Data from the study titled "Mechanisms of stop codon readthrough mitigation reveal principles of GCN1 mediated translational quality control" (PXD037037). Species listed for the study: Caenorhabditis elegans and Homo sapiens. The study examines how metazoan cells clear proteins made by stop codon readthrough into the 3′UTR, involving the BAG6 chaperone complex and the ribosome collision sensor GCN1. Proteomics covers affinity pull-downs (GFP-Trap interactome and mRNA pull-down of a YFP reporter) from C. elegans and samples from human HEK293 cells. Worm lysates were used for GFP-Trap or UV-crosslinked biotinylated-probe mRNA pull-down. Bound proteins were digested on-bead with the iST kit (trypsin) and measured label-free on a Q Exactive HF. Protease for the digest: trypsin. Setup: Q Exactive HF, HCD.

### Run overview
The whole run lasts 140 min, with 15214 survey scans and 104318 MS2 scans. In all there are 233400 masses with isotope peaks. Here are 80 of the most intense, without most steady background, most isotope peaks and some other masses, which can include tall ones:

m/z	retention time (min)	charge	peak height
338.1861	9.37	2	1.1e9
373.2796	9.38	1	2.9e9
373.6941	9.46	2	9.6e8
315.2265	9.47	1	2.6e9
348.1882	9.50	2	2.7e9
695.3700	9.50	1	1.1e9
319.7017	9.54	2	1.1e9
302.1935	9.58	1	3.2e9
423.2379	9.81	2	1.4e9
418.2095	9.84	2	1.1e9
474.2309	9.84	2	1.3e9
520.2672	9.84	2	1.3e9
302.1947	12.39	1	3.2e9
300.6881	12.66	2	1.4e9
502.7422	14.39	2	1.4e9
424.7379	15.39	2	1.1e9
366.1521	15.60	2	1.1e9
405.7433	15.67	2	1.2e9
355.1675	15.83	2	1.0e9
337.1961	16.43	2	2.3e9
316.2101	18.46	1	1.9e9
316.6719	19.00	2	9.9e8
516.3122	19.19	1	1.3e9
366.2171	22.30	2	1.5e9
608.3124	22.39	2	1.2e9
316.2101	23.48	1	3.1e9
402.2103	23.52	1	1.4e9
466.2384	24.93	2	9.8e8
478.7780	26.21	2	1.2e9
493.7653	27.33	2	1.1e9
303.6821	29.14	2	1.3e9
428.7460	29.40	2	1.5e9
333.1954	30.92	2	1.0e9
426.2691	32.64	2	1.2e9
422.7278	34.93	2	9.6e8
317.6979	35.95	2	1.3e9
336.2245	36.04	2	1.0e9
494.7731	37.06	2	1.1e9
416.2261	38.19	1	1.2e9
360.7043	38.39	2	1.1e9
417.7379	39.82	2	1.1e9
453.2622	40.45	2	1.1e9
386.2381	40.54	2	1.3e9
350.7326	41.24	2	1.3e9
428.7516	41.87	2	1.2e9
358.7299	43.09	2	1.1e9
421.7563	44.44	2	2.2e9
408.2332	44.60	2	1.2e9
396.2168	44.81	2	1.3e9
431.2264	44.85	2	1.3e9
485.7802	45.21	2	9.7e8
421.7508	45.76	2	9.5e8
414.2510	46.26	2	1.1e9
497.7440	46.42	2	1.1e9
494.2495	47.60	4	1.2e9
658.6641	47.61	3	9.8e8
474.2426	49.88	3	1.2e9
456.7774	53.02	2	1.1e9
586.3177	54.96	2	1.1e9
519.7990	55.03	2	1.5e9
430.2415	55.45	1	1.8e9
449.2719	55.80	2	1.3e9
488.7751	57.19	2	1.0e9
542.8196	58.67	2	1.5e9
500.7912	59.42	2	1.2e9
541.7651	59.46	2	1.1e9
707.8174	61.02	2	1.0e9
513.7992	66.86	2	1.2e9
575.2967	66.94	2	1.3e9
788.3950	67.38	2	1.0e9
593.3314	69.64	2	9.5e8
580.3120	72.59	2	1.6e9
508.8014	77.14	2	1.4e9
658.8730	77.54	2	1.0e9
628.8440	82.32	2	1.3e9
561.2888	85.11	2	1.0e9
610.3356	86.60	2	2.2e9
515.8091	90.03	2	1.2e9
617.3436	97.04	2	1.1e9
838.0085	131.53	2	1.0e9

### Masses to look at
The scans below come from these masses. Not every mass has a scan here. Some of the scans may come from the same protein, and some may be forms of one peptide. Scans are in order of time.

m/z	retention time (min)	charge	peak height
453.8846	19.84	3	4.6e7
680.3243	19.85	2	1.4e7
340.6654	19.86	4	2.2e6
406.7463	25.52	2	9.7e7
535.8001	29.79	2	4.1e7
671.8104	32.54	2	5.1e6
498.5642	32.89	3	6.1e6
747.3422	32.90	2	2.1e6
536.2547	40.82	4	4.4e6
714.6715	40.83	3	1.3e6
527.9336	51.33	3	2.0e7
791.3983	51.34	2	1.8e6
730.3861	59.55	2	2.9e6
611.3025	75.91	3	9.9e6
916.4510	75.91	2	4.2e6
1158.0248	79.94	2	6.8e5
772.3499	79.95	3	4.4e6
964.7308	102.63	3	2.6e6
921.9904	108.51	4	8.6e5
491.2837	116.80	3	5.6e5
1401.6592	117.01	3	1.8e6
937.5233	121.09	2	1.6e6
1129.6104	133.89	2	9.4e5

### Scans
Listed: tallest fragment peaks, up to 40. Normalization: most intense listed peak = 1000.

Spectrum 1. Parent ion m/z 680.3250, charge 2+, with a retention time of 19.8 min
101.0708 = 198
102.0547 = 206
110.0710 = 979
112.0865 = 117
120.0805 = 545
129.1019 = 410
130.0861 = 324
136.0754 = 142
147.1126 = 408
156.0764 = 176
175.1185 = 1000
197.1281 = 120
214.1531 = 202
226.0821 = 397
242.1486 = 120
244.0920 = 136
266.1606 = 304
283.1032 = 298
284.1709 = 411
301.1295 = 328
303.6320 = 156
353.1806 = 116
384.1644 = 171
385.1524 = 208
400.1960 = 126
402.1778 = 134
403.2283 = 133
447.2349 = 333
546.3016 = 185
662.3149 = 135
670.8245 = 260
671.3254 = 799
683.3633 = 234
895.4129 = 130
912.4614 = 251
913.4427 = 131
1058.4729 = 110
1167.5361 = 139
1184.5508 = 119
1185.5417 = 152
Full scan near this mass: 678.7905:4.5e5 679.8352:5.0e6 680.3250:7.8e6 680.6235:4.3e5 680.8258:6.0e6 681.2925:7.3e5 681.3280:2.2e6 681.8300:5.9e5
Peaks accounted for: 147.1126 [y1] | 284.1709 [y2] | 447.2349 [y3] | 546.3016 [y4] | 683.3633 [y5] | 912.4614 [y7] | 244.0920 [b2] | 129.1019 [y1-H2O] | 130.0861 [y1-NH3] | 266.1606 [y2-H2O] | 226.0821 [b2-H2O] | 283.1032 [b3-H2O] | 1058.4729 [b9-H2O] | 102.0547 [a1] | 671.3254 [prec-H2O++] | 301.1295 [YH internal] | 400.1960 [HVY internal] | 101.0708 [Q immonium] | 110.0710 [H immonium] | 120.0805 [F immonium] | 136.0754 [Y immonium]
Call: ENGFTQHVYHK
P(correct): 99%
Alternative assignments: -

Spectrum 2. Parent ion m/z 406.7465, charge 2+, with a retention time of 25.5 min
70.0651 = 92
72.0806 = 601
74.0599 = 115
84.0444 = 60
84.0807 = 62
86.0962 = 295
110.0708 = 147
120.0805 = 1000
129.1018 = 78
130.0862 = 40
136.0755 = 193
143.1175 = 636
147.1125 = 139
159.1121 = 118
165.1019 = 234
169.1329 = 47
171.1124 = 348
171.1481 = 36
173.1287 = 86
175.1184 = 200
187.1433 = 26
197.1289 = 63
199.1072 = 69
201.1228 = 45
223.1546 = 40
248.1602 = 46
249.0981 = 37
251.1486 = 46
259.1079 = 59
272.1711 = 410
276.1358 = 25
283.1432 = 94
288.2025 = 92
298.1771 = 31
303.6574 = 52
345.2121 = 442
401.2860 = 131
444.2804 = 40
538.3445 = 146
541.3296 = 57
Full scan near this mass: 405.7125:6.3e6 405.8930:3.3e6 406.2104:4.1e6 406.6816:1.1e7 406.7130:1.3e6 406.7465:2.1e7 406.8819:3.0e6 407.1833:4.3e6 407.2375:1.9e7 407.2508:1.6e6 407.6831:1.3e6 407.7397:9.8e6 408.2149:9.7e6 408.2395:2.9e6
Peaks accounted for: 147.1125 [y1] | 248.1602 [y2] | 345.2121 [y3] | 444.2804 [y4] | 541.3296 [y5] | 171.1124 [b2] | 129.1018 [y1-H2O] | 130.0862 [y1-NH3] | 143.1175 [a2] | 298.1771 [VTP internal] | 70.0651 [P immonium] | 72.0806 [V immonium] | 74.0599 [T immonium] | 84.0807 [K-NH3 immonium]
Call: AVTPVPTK
P(correct): 99%
Alternative assignments: -

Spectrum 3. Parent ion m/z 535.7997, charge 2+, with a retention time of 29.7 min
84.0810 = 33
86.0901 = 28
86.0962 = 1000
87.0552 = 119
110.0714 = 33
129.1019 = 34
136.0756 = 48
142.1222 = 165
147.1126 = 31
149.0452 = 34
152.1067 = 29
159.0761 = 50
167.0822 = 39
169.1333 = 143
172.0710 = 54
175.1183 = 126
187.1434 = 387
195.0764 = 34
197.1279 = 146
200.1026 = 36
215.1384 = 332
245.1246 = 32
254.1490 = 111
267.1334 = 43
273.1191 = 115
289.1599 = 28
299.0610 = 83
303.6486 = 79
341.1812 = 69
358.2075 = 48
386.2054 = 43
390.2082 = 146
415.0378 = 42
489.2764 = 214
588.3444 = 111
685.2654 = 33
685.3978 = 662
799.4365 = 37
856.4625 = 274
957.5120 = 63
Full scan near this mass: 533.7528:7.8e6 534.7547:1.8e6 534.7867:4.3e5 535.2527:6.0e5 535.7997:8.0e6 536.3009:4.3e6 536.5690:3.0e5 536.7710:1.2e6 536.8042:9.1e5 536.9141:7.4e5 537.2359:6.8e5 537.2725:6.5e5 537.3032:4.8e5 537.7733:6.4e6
Peaks accounted for: 175.1183 [y1] | 289.1599 [y2] | 390.2082 [y3] | 489.2764 [y4] | 588.3444 [y5] | 685.3978 [y6] | 799.4365 [y7] | 856.4625 [y8] | 957.5120 [y9] | 215.1384 [b2] | 386.2054 [b4] | 197.1279 [b2-H2O] | 254.1490 [b3-H2O] | 187.1434 [a2] | 358.2075 [a4] | 159.0761 [TG internal] | 172.0710 [GN internal] | 273.1191 [TGN internal] | 86.0962 [L/I immonium] | 87.0552 [N immonium]
Call: ITGNPVVTNR
P(correct): 99%
Alternative assignments: -

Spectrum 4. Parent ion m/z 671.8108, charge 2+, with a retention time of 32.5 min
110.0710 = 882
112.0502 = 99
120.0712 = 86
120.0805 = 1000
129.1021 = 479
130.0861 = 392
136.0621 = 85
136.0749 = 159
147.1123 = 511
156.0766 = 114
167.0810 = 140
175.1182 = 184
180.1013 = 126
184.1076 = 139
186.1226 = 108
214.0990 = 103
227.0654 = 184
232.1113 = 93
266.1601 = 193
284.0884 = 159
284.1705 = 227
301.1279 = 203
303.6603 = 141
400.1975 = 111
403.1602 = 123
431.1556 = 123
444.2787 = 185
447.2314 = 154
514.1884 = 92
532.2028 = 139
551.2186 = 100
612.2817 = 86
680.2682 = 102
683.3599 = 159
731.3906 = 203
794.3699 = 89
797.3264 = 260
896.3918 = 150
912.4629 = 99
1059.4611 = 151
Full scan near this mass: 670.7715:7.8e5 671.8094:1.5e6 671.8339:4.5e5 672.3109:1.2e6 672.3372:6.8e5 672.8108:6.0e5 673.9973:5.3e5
Against scan 1, this peptide measures about 17.03 Da lighter. Shared peaks include that scan's y1, y2, y3, y5 and y7. Moved by the same mass: that scan's b2 to 227.0654.
Peaks accounted for: 147.1123 [y1] | 284.1705 [y2] | 447.2314 [y3] | 683.3599 [y5] | 912.4629 [y7] | 227.0654 [b2] | 284.0884 [b3] | 431.1556 [b4] | 532.2028 [b5] | 797.3264 [b7] | 896.3918 [b8] | 1059.4611 [b9] | 129.1021 [y1-H2O] | 130.0861 [y1-NH3] | 266.1601 [y2-H2O] | 514.1884 [b5-H2O] | 403.1602 [a4] | 301.1279 [YH internal] | 400.1975 [HVY internal] | 110.0710 [H immonium] | 120.0805 [F immonium] | 136.0749 [Y immonium]
Call: EN[Ammonia-loss]GFTQHVYHK
P(correct): 70%
Alternative assignments: other (30%)

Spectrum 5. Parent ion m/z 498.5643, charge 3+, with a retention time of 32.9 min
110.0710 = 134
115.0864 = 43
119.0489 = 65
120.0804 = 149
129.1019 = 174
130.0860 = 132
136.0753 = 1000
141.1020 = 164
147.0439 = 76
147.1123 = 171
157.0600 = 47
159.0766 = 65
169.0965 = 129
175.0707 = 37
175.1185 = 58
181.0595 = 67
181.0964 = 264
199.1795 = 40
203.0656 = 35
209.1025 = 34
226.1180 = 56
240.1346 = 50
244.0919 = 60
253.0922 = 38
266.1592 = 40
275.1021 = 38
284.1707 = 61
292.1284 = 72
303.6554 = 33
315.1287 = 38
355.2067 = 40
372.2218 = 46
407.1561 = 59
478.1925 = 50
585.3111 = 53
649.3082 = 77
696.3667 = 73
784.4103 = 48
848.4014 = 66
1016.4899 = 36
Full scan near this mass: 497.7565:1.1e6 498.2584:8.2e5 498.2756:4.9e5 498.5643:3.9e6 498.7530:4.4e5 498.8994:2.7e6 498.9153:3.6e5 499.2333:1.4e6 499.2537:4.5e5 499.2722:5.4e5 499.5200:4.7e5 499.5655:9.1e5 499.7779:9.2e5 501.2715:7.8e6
Peaks accounted for: 147.1123 [y1] | 284.1707 [y2] | 355.2067 [y3] | 649.3082 [y5] | 848.4014 [y7] | 1016.4899 [y9] | 292.1284 [b2] | 407.1561 [b3] | 478.1925 [b4] | 129.1019 [y1-H2O] | 130.0860 [y1-NH3] | 266.1592 [y2-H2O] | 585.3111 [y5-CH4SO] | 784.4103 [y7-CH4SO] | 275.1021 [b2-NH3] | 141.1020 [AP-CO internal] | 169.0965 [AP internal] | 209.1025 [AH internal] | 240.1346 [APA internal] | 244.0919 [QD internal] | 315.1287 [QDA internal] | 110.0710 [H immonium] | 120.0804 [F immonium] | 136.0753 [Y immonium]
Call: YQDAPAAQFM[Oxidation]AHK
P(correct): 99%
Alternative assignments: -

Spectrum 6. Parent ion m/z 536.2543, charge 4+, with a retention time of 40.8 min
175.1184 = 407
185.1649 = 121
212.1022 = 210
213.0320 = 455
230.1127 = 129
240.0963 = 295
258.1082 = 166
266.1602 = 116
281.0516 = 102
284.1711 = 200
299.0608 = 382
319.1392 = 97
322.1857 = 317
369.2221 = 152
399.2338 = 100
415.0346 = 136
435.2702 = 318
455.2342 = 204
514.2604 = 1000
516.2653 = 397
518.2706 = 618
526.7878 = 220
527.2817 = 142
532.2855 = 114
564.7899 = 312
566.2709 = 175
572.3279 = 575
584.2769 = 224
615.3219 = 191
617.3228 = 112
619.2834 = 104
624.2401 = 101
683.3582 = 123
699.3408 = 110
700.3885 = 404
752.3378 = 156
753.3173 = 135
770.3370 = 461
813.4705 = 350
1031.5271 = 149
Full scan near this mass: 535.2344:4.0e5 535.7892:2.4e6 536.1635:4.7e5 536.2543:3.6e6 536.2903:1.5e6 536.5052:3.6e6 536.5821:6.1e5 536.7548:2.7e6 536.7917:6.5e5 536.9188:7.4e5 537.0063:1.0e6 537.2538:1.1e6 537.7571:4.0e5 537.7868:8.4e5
Peaks accounted for: 284.1711 [y2] | 455.2342 [y4] | 584.2769 [y5] | 770.3370 [y7] | 399.2338 [b3] | 514.2604 [b4] | 1031.5271 [b8] | 516.2653 [b8++] | 564.7899 [b9++] | 266.1602 [y2-H2O] | 566.2709 [y5-H2O] | 753.3173 [y7-NH3] | 518.2706 [DFRV internal]
Call: RLEDFRVDPPM[Oxidation]GEEGNHK
P(correct): 90%
Alternative assignments: -
Probable co-eluting peptide: QEIQHLFR/2 at m/z 535.79, with 175.1184 [y1] | 258.1082 [b2] | 322.1857 [y2] | 435.2702 [y3] | 572.3279 [y4] | 700.3885 [y5] | 813.4705 [y6]

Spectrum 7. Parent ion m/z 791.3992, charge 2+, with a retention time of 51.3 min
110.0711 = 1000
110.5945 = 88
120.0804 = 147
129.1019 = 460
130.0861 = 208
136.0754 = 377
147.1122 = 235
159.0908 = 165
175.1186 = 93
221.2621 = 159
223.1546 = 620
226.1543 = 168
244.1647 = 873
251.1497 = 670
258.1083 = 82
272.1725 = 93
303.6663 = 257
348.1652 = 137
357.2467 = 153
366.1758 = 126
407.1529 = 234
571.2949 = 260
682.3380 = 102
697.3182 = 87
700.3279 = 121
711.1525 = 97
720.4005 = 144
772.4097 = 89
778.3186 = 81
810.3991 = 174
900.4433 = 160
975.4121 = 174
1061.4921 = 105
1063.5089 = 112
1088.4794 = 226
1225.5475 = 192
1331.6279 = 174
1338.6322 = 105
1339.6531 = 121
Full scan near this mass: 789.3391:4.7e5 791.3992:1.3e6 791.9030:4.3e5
Peaks accounted for: 147.1122 [y1] | 244.1647 [y2] | 357.2467 [y3] | 1331.6279 [y11] | 251.1497 [b2] | 366.1758 [b3] | 810.3991 [b7] | 1225.5475 [b10] | 1338.6322 [b11] | 129.1019 [y1-H2O] | 130.0861 [y1-NH3] | 226.1543 [y2-H2O] | 348.1652 [b3-H2O] | 223.1546 [a2] | 110.0711 [H immonium] | 136.0754 [Y immonium]
Call: HLDTLTEHYDIPK
P(correct): 99%
Alternative assignments: -

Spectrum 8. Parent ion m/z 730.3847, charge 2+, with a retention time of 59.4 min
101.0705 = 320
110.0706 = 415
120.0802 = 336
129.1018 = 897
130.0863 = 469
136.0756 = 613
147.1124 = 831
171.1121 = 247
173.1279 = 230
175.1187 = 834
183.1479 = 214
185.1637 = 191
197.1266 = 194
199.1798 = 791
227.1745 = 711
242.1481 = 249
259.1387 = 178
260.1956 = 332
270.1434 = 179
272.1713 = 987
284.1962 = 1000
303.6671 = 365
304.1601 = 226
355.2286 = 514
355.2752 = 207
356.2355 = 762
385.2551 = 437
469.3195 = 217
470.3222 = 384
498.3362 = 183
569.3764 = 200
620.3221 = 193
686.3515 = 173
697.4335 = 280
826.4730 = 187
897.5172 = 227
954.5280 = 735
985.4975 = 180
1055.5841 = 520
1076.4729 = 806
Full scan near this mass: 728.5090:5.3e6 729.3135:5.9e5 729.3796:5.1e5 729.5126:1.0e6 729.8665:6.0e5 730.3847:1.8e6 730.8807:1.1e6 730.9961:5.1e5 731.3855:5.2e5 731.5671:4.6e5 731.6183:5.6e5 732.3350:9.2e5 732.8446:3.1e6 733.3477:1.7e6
Peaks accounted for: 175.1187 [y1] | 272.1713 [y2] | 385.2551 [y3] | 498.3362 [y4] | 569.3764 [y5] | 697.4335 [y6] | 826.4730 [y7] | 897.5172 [y8] | 954.5280 [y9] | 1055.5841 [y10] | 171.1121 [b2] | 101.0705 [Q immonium]
Call: IGSM[Oxidation]TGAEQALLPR
P(correct): 90%
Alternative assignments: -

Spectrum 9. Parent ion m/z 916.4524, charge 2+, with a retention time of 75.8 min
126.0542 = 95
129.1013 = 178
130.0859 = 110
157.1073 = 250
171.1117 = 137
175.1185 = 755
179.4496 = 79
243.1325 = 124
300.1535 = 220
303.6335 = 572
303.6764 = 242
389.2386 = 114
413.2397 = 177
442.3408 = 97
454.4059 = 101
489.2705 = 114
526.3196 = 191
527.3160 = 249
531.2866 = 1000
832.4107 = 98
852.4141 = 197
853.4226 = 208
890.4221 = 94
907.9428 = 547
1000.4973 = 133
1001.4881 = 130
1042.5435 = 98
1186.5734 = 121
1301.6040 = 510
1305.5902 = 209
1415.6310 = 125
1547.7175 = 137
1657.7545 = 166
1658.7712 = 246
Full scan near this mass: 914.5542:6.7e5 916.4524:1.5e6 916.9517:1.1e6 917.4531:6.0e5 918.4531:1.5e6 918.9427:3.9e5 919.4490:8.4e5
Peaks accounted for: 175.1185 [y1] | 531.2866 [y4] | 832.4107 [y7] | 1305.5902 [y10] | 1547.7175 [y12] | 853.4226 [b6] | 1000.4973 [b7] | 1186.5734 [b9] | 1301.6040 [b10] | 1415.6310 [b11] | 1657.7545 [b13] | 157.1073 [y1-H2O] | 1658.7712 [y13-NH3] | 907.9428 [prec-NH3++] | 243.1325 [IE internal]
Call: RQIEYYFSVDNLER
P(correct): 99%
Alternative assignments: -

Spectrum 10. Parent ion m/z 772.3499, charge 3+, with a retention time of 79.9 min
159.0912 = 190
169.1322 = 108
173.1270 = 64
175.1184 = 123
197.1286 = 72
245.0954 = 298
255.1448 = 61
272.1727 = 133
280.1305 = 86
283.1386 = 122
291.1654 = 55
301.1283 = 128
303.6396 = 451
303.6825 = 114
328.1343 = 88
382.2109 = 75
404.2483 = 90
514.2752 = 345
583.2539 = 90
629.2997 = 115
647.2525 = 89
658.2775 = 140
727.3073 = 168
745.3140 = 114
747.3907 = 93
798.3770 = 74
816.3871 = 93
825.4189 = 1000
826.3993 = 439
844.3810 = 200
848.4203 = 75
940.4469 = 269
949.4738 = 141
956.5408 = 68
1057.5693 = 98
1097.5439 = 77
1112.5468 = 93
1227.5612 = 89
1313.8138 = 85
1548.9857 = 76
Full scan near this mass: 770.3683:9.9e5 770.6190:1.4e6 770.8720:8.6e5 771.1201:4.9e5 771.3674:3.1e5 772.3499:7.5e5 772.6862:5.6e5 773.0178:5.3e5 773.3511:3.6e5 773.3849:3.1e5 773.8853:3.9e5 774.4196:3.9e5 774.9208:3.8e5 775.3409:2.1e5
Peaks accounted for: 175.1184 [y1] | 272.1727 [y2] | 514.2752 [y4] | 629.2997 [y5] | 825.4189 [y7] | 940.4469 [y8] | 1227.5612 [y10] | 301.1283 [b2] | 658.2775 [b5] | 745.3140 [b6] | 844.3810 [b7] | 255.1448 [y2-NH3] | 727.3073 [b6-H2O] | 816.3871 [a7] | 169.1322 [VP-CO internal] | 197.1286 [VP internal] | 245.0954 [PM[Oxidation] internal] | 159.0912 [W immonium]
Call: HYDLESVPM[Oxidation]TWDPVDQNPR
P(correct): 99%
Alternative assignments: -

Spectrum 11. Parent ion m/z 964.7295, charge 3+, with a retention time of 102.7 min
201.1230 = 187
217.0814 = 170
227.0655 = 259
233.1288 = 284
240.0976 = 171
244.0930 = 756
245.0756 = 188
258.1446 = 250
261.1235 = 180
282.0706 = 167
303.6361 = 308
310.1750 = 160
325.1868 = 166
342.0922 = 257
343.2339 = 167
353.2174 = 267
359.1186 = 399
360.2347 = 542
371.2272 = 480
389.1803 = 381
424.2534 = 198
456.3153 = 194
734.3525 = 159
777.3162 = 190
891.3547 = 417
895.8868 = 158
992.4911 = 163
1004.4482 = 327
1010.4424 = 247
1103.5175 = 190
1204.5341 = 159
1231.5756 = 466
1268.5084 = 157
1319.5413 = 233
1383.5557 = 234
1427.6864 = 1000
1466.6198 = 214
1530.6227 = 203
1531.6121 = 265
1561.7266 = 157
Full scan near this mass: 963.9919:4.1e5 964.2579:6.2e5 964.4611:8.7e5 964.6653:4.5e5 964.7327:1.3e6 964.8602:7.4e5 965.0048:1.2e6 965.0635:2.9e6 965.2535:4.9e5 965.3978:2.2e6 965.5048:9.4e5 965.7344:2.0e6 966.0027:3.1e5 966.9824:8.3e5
Peaks accounted for: 360.2347 [y3] | 734.3525 [y6] | 1010.4424 [y8] | 1268.5084 [y10] | 1383.5557 [y11] | 1530.6227 [y12] | 895.8868 [y14++] | 244.0930 [b2] | 359.1186 [b3] | 1466.6198 [y12-CH4SO] | 227.0655 [b2-NH3] | 342.0922 [b3-NH3]
Call: DQDEQEELDFLFDEEM[Oxidation]EQMDGRK
P(correct): 80%
Alternative assignments: DQDEQEELDFLFDEEMEQM[Oxidation]DGRK (10%)
The site of the modification is ambiguous.

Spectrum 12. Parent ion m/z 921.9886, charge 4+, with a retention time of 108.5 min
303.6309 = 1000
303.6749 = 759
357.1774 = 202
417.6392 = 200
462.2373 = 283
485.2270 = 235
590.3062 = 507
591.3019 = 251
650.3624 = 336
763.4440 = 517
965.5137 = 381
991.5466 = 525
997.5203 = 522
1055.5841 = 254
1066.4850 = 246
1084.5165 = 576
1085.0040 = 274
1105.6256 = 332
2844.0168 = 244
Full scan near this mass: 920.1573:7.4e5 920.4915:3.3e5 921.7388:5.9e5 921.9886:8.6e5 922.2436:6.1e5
Peaks accounted for: 590.3062 [y5] | 997.5203 [y18++] | 650.3624 [b7] | 763.4440 [b8] | 991.5466 [b10] | 462.2373 [b5-H2O] | 357.1774 [LDQ internal]
Call: TLAHGAVLLDLDQQTLPGVAHQVVEQM[Oxidation]VISDQIK via the M+2 peak
P(correct): 40%
Alternative assignments: TLAHGAVLLDLDQQ[Deamidated]TLPGVAHQVVEQM[Oxidation]VISDQIK via the M+1 peak (5%); TLAHGAVLLDLDQ[Deamidated]QTLPGVAHQVVEQM[Oxidation]VISDQIK via the M+1 peak (5%); other (50%)
Deamidation and a 13C precursor both add about 1 Da.

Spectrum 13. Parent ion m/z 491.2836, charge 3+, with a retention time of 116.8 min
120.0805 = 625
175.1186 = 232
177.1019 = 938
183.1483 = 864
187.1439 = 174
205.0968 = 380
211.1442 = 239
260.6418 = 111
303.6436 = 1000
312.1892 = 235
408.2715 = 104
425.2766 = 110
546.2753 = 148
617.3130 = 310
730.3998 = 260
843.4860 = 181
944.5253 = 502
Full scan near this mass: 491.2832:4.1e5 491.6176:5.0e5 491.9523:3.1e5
Peaks accounted for: 175.1186 [y1] | 546.2753 [y4] | 617.3130 [y5] | 730.3998 [y6] | 843.4860 [y7] | 944.5253 [y8] | 205.0968 [b2] | 177.1019 [a2] | 183.1483 [LP-CO internal] | 211.1442 [LP internal] | 312.1892 [PIT internal] | 425.2766 [LPIT internal] | 120.0805 [F immonium]
Call: GFLPITLIASFHR
P(correct): 99%
Alternative assignments: -

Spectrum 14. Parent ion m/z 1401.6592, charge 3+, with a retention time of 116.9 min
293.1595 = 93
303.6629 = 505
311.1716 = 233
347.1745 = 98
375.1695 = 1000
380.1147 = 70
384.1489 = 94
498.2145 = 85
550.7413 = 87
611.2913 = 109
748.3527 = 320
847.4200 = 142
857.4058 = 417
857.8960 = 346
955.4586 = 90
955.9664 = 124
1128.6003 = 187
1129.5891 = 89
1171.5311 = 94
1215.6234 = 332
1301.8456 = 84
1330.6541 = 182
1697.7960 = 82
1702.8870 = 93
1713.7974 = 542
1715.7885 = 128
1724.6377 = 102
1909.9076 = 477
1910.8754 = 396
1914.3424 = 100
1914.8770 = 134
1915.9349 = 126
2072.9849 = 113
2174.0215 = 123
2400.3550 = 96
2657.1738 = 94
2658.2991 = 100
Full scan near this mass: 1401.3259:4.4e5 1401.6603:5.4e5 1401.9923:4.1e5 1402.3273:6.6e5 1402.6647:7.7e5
Peaks accounted for: 498.2145 [y3] | 611.2913 [y4] | 748.3527 [y5] | 847.4200 [y6] | 1128.6003 [y9] | 1215.6234 [y10] | 1330.6541 [y11] | 1713.7974 [y15] | 857.4058 [y15++] | 1909.9076 [y17] | 955.4586 [y17++] | 2072.9849 [y18] | 2174.0215 [y19] | 1914.8770 [y34++] | 375.1695 [b3] | 311.1716 [b3-CH4SO] | 347.1745 [a3] | 384.1489 [PGND internal] | 955.9664 [y17++ isotope]
Call: M[Oxidation]NIPTVGIVDTN[Deamidated]C[Carbamidomethyl]NPC[Carbamidomethyl]LITYPVPGNDDSPLAVHLYC[Carbamidomethyl]R
P(correct): 45%
Alternative assignments: M[Oxidation]NIPTVGIVDTNC[Carbamidomethyl]N[Deamidated]PC[Carbamidomethyl]LITYPVPGNDDSPLAVHLYC[Carbamidomethyl]R (25%); M[Oxidation]NIPTVGIVDTNC[Carbamidomethyl]NPC[Carbamidomethyl]LITYPVPGNDDSPLAVHLYC[Carbamidomethyl]R via the M+1 peak (20%)
Deamidation and a 13C precursor both add about 1 Da.

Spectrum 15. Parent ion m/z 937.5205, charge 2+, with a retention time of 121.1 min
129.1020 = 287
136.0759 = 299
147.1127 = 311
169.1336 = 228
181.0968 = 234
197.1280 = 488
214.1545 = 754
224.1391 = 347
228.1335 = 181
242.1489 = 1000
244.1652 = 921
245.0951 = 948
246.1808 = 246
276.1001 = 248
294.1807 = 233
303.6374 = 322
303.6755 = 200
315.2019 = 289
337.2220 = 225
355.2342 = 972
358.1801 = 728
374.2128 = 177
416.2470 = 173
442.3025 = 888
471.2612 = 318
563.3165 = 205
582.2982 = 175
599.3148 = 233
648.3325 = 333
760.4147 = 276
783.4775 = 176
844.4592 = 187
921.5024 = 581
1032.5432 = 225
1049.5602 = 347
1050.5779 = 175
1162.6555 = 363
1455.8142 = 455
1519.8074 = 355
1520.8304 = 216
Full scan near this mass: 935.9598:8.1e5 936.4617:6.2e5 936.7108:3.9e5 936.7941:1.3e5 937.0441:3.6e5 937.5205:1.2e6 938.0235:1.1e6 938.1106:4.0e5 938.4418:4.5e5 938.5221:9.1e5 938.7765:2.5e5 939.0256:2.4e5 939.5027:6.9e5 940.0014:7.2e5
Peaks accounted for: 147.1127 [y1] | 244.1652 [y2] | 315.2019 [y3] | 416.2470 [y4] | 563.3165 [y5] | 921.5024 [y9] | 1049.5602 [y10] | 1162.6555 [y11] | 1519.8074 [y14] | 760.4147 [y14++] | 242.1489 [b2] | 355.2342 [b3] | 599.3148 [b5] | 129.1020 [y1-H2O] | 1032.5432 [y10-NH3] | 1455.8142 [y14-CH4SO] | 224.1391 [b2-H2O] | 337.2220 [b3-H2O] | 582.2982 [b5-NH3] | 214.1545 [a2] | 245.0951 [PM[Oxidation] internal] | 358.1801 [LPM[Oxidation] internal] | 374.2128 [M[Oxidation]LL internal] | 471.2612 [LLPM[Oxidation] internal]
Call: QLLPM[Oxidation]LLQGTSIFTAPK
P(correct): 99%
Alternative assignments: -

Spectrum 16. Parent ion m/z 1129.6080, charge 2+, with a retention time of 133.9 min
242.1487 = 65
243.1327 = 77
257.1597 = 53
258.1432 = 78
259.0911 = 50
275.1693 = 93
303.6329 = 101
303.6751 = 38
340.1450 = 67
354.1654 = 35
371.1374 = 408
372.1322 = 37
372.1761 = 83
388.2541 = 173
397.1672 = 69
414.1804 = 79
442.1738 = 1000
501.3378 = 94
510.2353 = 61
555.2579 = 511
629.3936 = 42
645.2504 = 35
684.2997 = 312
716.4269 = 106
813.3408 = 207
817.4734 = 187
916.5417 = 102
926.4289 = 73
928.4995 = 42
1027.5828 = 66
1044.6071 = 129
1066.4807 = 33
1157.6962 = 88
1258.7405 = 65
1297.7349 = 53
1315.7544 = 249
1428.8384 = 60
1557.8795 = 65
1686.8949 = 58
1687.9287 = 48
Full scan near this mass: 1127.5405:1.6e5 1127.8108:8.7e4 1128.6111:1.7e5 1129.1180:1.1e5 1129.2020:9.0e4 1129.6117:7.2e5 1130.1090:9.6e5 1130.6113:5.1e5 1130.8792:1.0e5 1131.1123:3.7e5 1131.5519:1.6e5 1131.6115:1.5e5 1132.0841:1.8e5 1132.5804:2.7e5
Peaks accounted for: 275.1693 [y2] | 388.2541 [y3] | 501.3378 [y4] | 629.3936 [y5] | 716.4269 [y6] | 817.4734 [y7] | 916.5417 [y8] | 1044.6071 [y9] | 1157.6962 [y10] | 1258.7405 [y11] | 1315.7544 [y12] | 1428.8384 [y13] | 1557.8795 [y14] | 257.1597 [y2-H2O] | 258.1432 [y2-NH3] | 1027.5828 [y9-NH3] | 1297.7349 [y12-H2O] | 371.1374 [b3-NH3] | 442.1738 [b4-NH3] | 555.2579 [b5-NH3] | 684.2997 [b6-NH3] | 813.3408 [b7-NH3] | 926.4289 [b8-NH3] | 242.1487 [LQ internal] | 243.1327 [LE internal] | 259.0911 [EE internal] | 354.1654 [LEE-H2O internal] | 372.1761 [LEE internal]
Call: C[Carbamidomethyl]LNALEELGTLQVTSQILQK
P(correct): 99%
Alternative assignments: -

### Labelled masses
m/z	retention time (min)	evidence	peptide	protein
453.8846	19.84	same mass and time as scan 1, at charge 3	ENGFTQHVYHK	LARP1
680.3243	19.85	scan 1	ENGFTQHVYHK	LARP1
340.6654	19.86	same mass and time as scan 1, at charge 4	ENGFTQHVYHK	LARP1
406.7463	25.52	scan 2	AVTPVPTK	LARP1
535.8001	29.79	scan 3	ITGNPVVTNR	MOV10
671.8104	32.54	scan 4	EN[Ammonia-loss]GFTQHVYHK (uncertain)	LARP1, if the peptide is right
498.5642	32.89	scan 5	YQDAPAAQFM[Oxidation]AHK	KEAP1
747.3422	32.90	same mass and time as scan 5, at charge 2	YQDAPAAQFM[Oxidation]AHK	KEAP1
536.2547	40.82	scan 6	RLEDFRVDPPM[Oxidation]GEEGNHK	LARP1
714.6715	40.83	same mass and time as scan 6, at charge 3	RLEDFRVDPPM[Oxidation]GEEGNHK	LARP1
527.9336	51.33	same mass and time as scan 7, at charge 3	HLDTLTEHYDIPK	FAM32A
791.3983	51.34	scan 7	HLDTLTEHYDIPK	FAM32A
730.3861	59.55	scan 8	IGSM[Oxidation]TGAEQALLPR	SLC4A2
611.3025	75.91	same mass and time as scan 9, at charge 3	RQIEYYFSVDNLER	LARP1
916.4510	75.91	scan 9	RQIEYYFSVDNLER	LARP1
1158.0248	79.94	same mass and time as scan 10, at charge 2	HYDLESVPM[Oxidation]TWDPVDQNPR	MOV10
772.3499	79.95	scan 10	HYDLESVPM[Oxidation]TWDPVDQNPR	MOV10
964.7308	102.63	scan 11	DQDEQEELDFLFDEEM[Oxidation]EQMDGRK (site uncertain)	LARP1
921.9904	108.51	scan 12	TLAHGAVLLDLDQQTLPGVAHQVVEQM[Oxidation]VISDQIK via the M+2 peak (only a guess)	SLC4A2, if the peptide is right
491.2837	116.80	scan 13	GFLPITLIASFHR	LARP1
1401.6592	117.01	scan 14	M[Oxidation]NIPTVGIVDTN[Deamidated]C[Carbamidomethyl]NPC[Carbamidomethyl]LITYPVPGNDDSPLAVHLYC[Carbamidomethyl]R (uncertain)	MRPS2
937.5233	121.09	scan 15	QLLPM[Oxidation]LLQGTSIFTAPK	MOV10
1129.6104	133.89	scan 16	C[Carbamidomethyl]LNALEELGTLQVTSQILQK	HDGFL2

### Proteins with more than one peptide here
- Scans 1, 2, 6, 9, 11 and 13: 6 peptides of La-related protein 1 (LARP1, Q6PKG0, Homo sapiens). These scans cover residues 409-422, 434-446, 524-531, 598-620, 882-892 and 1020-1037 of its 1096 residues. Scan 4 may belong here too.
- Scans 3, 10 and 15: 3 peptides of Helicase MOV-10 (MOV10, Q9HCE1, Homo sapiens). These scans cover residues 261-270, 302-318 and 357-375 of its 1003 residues.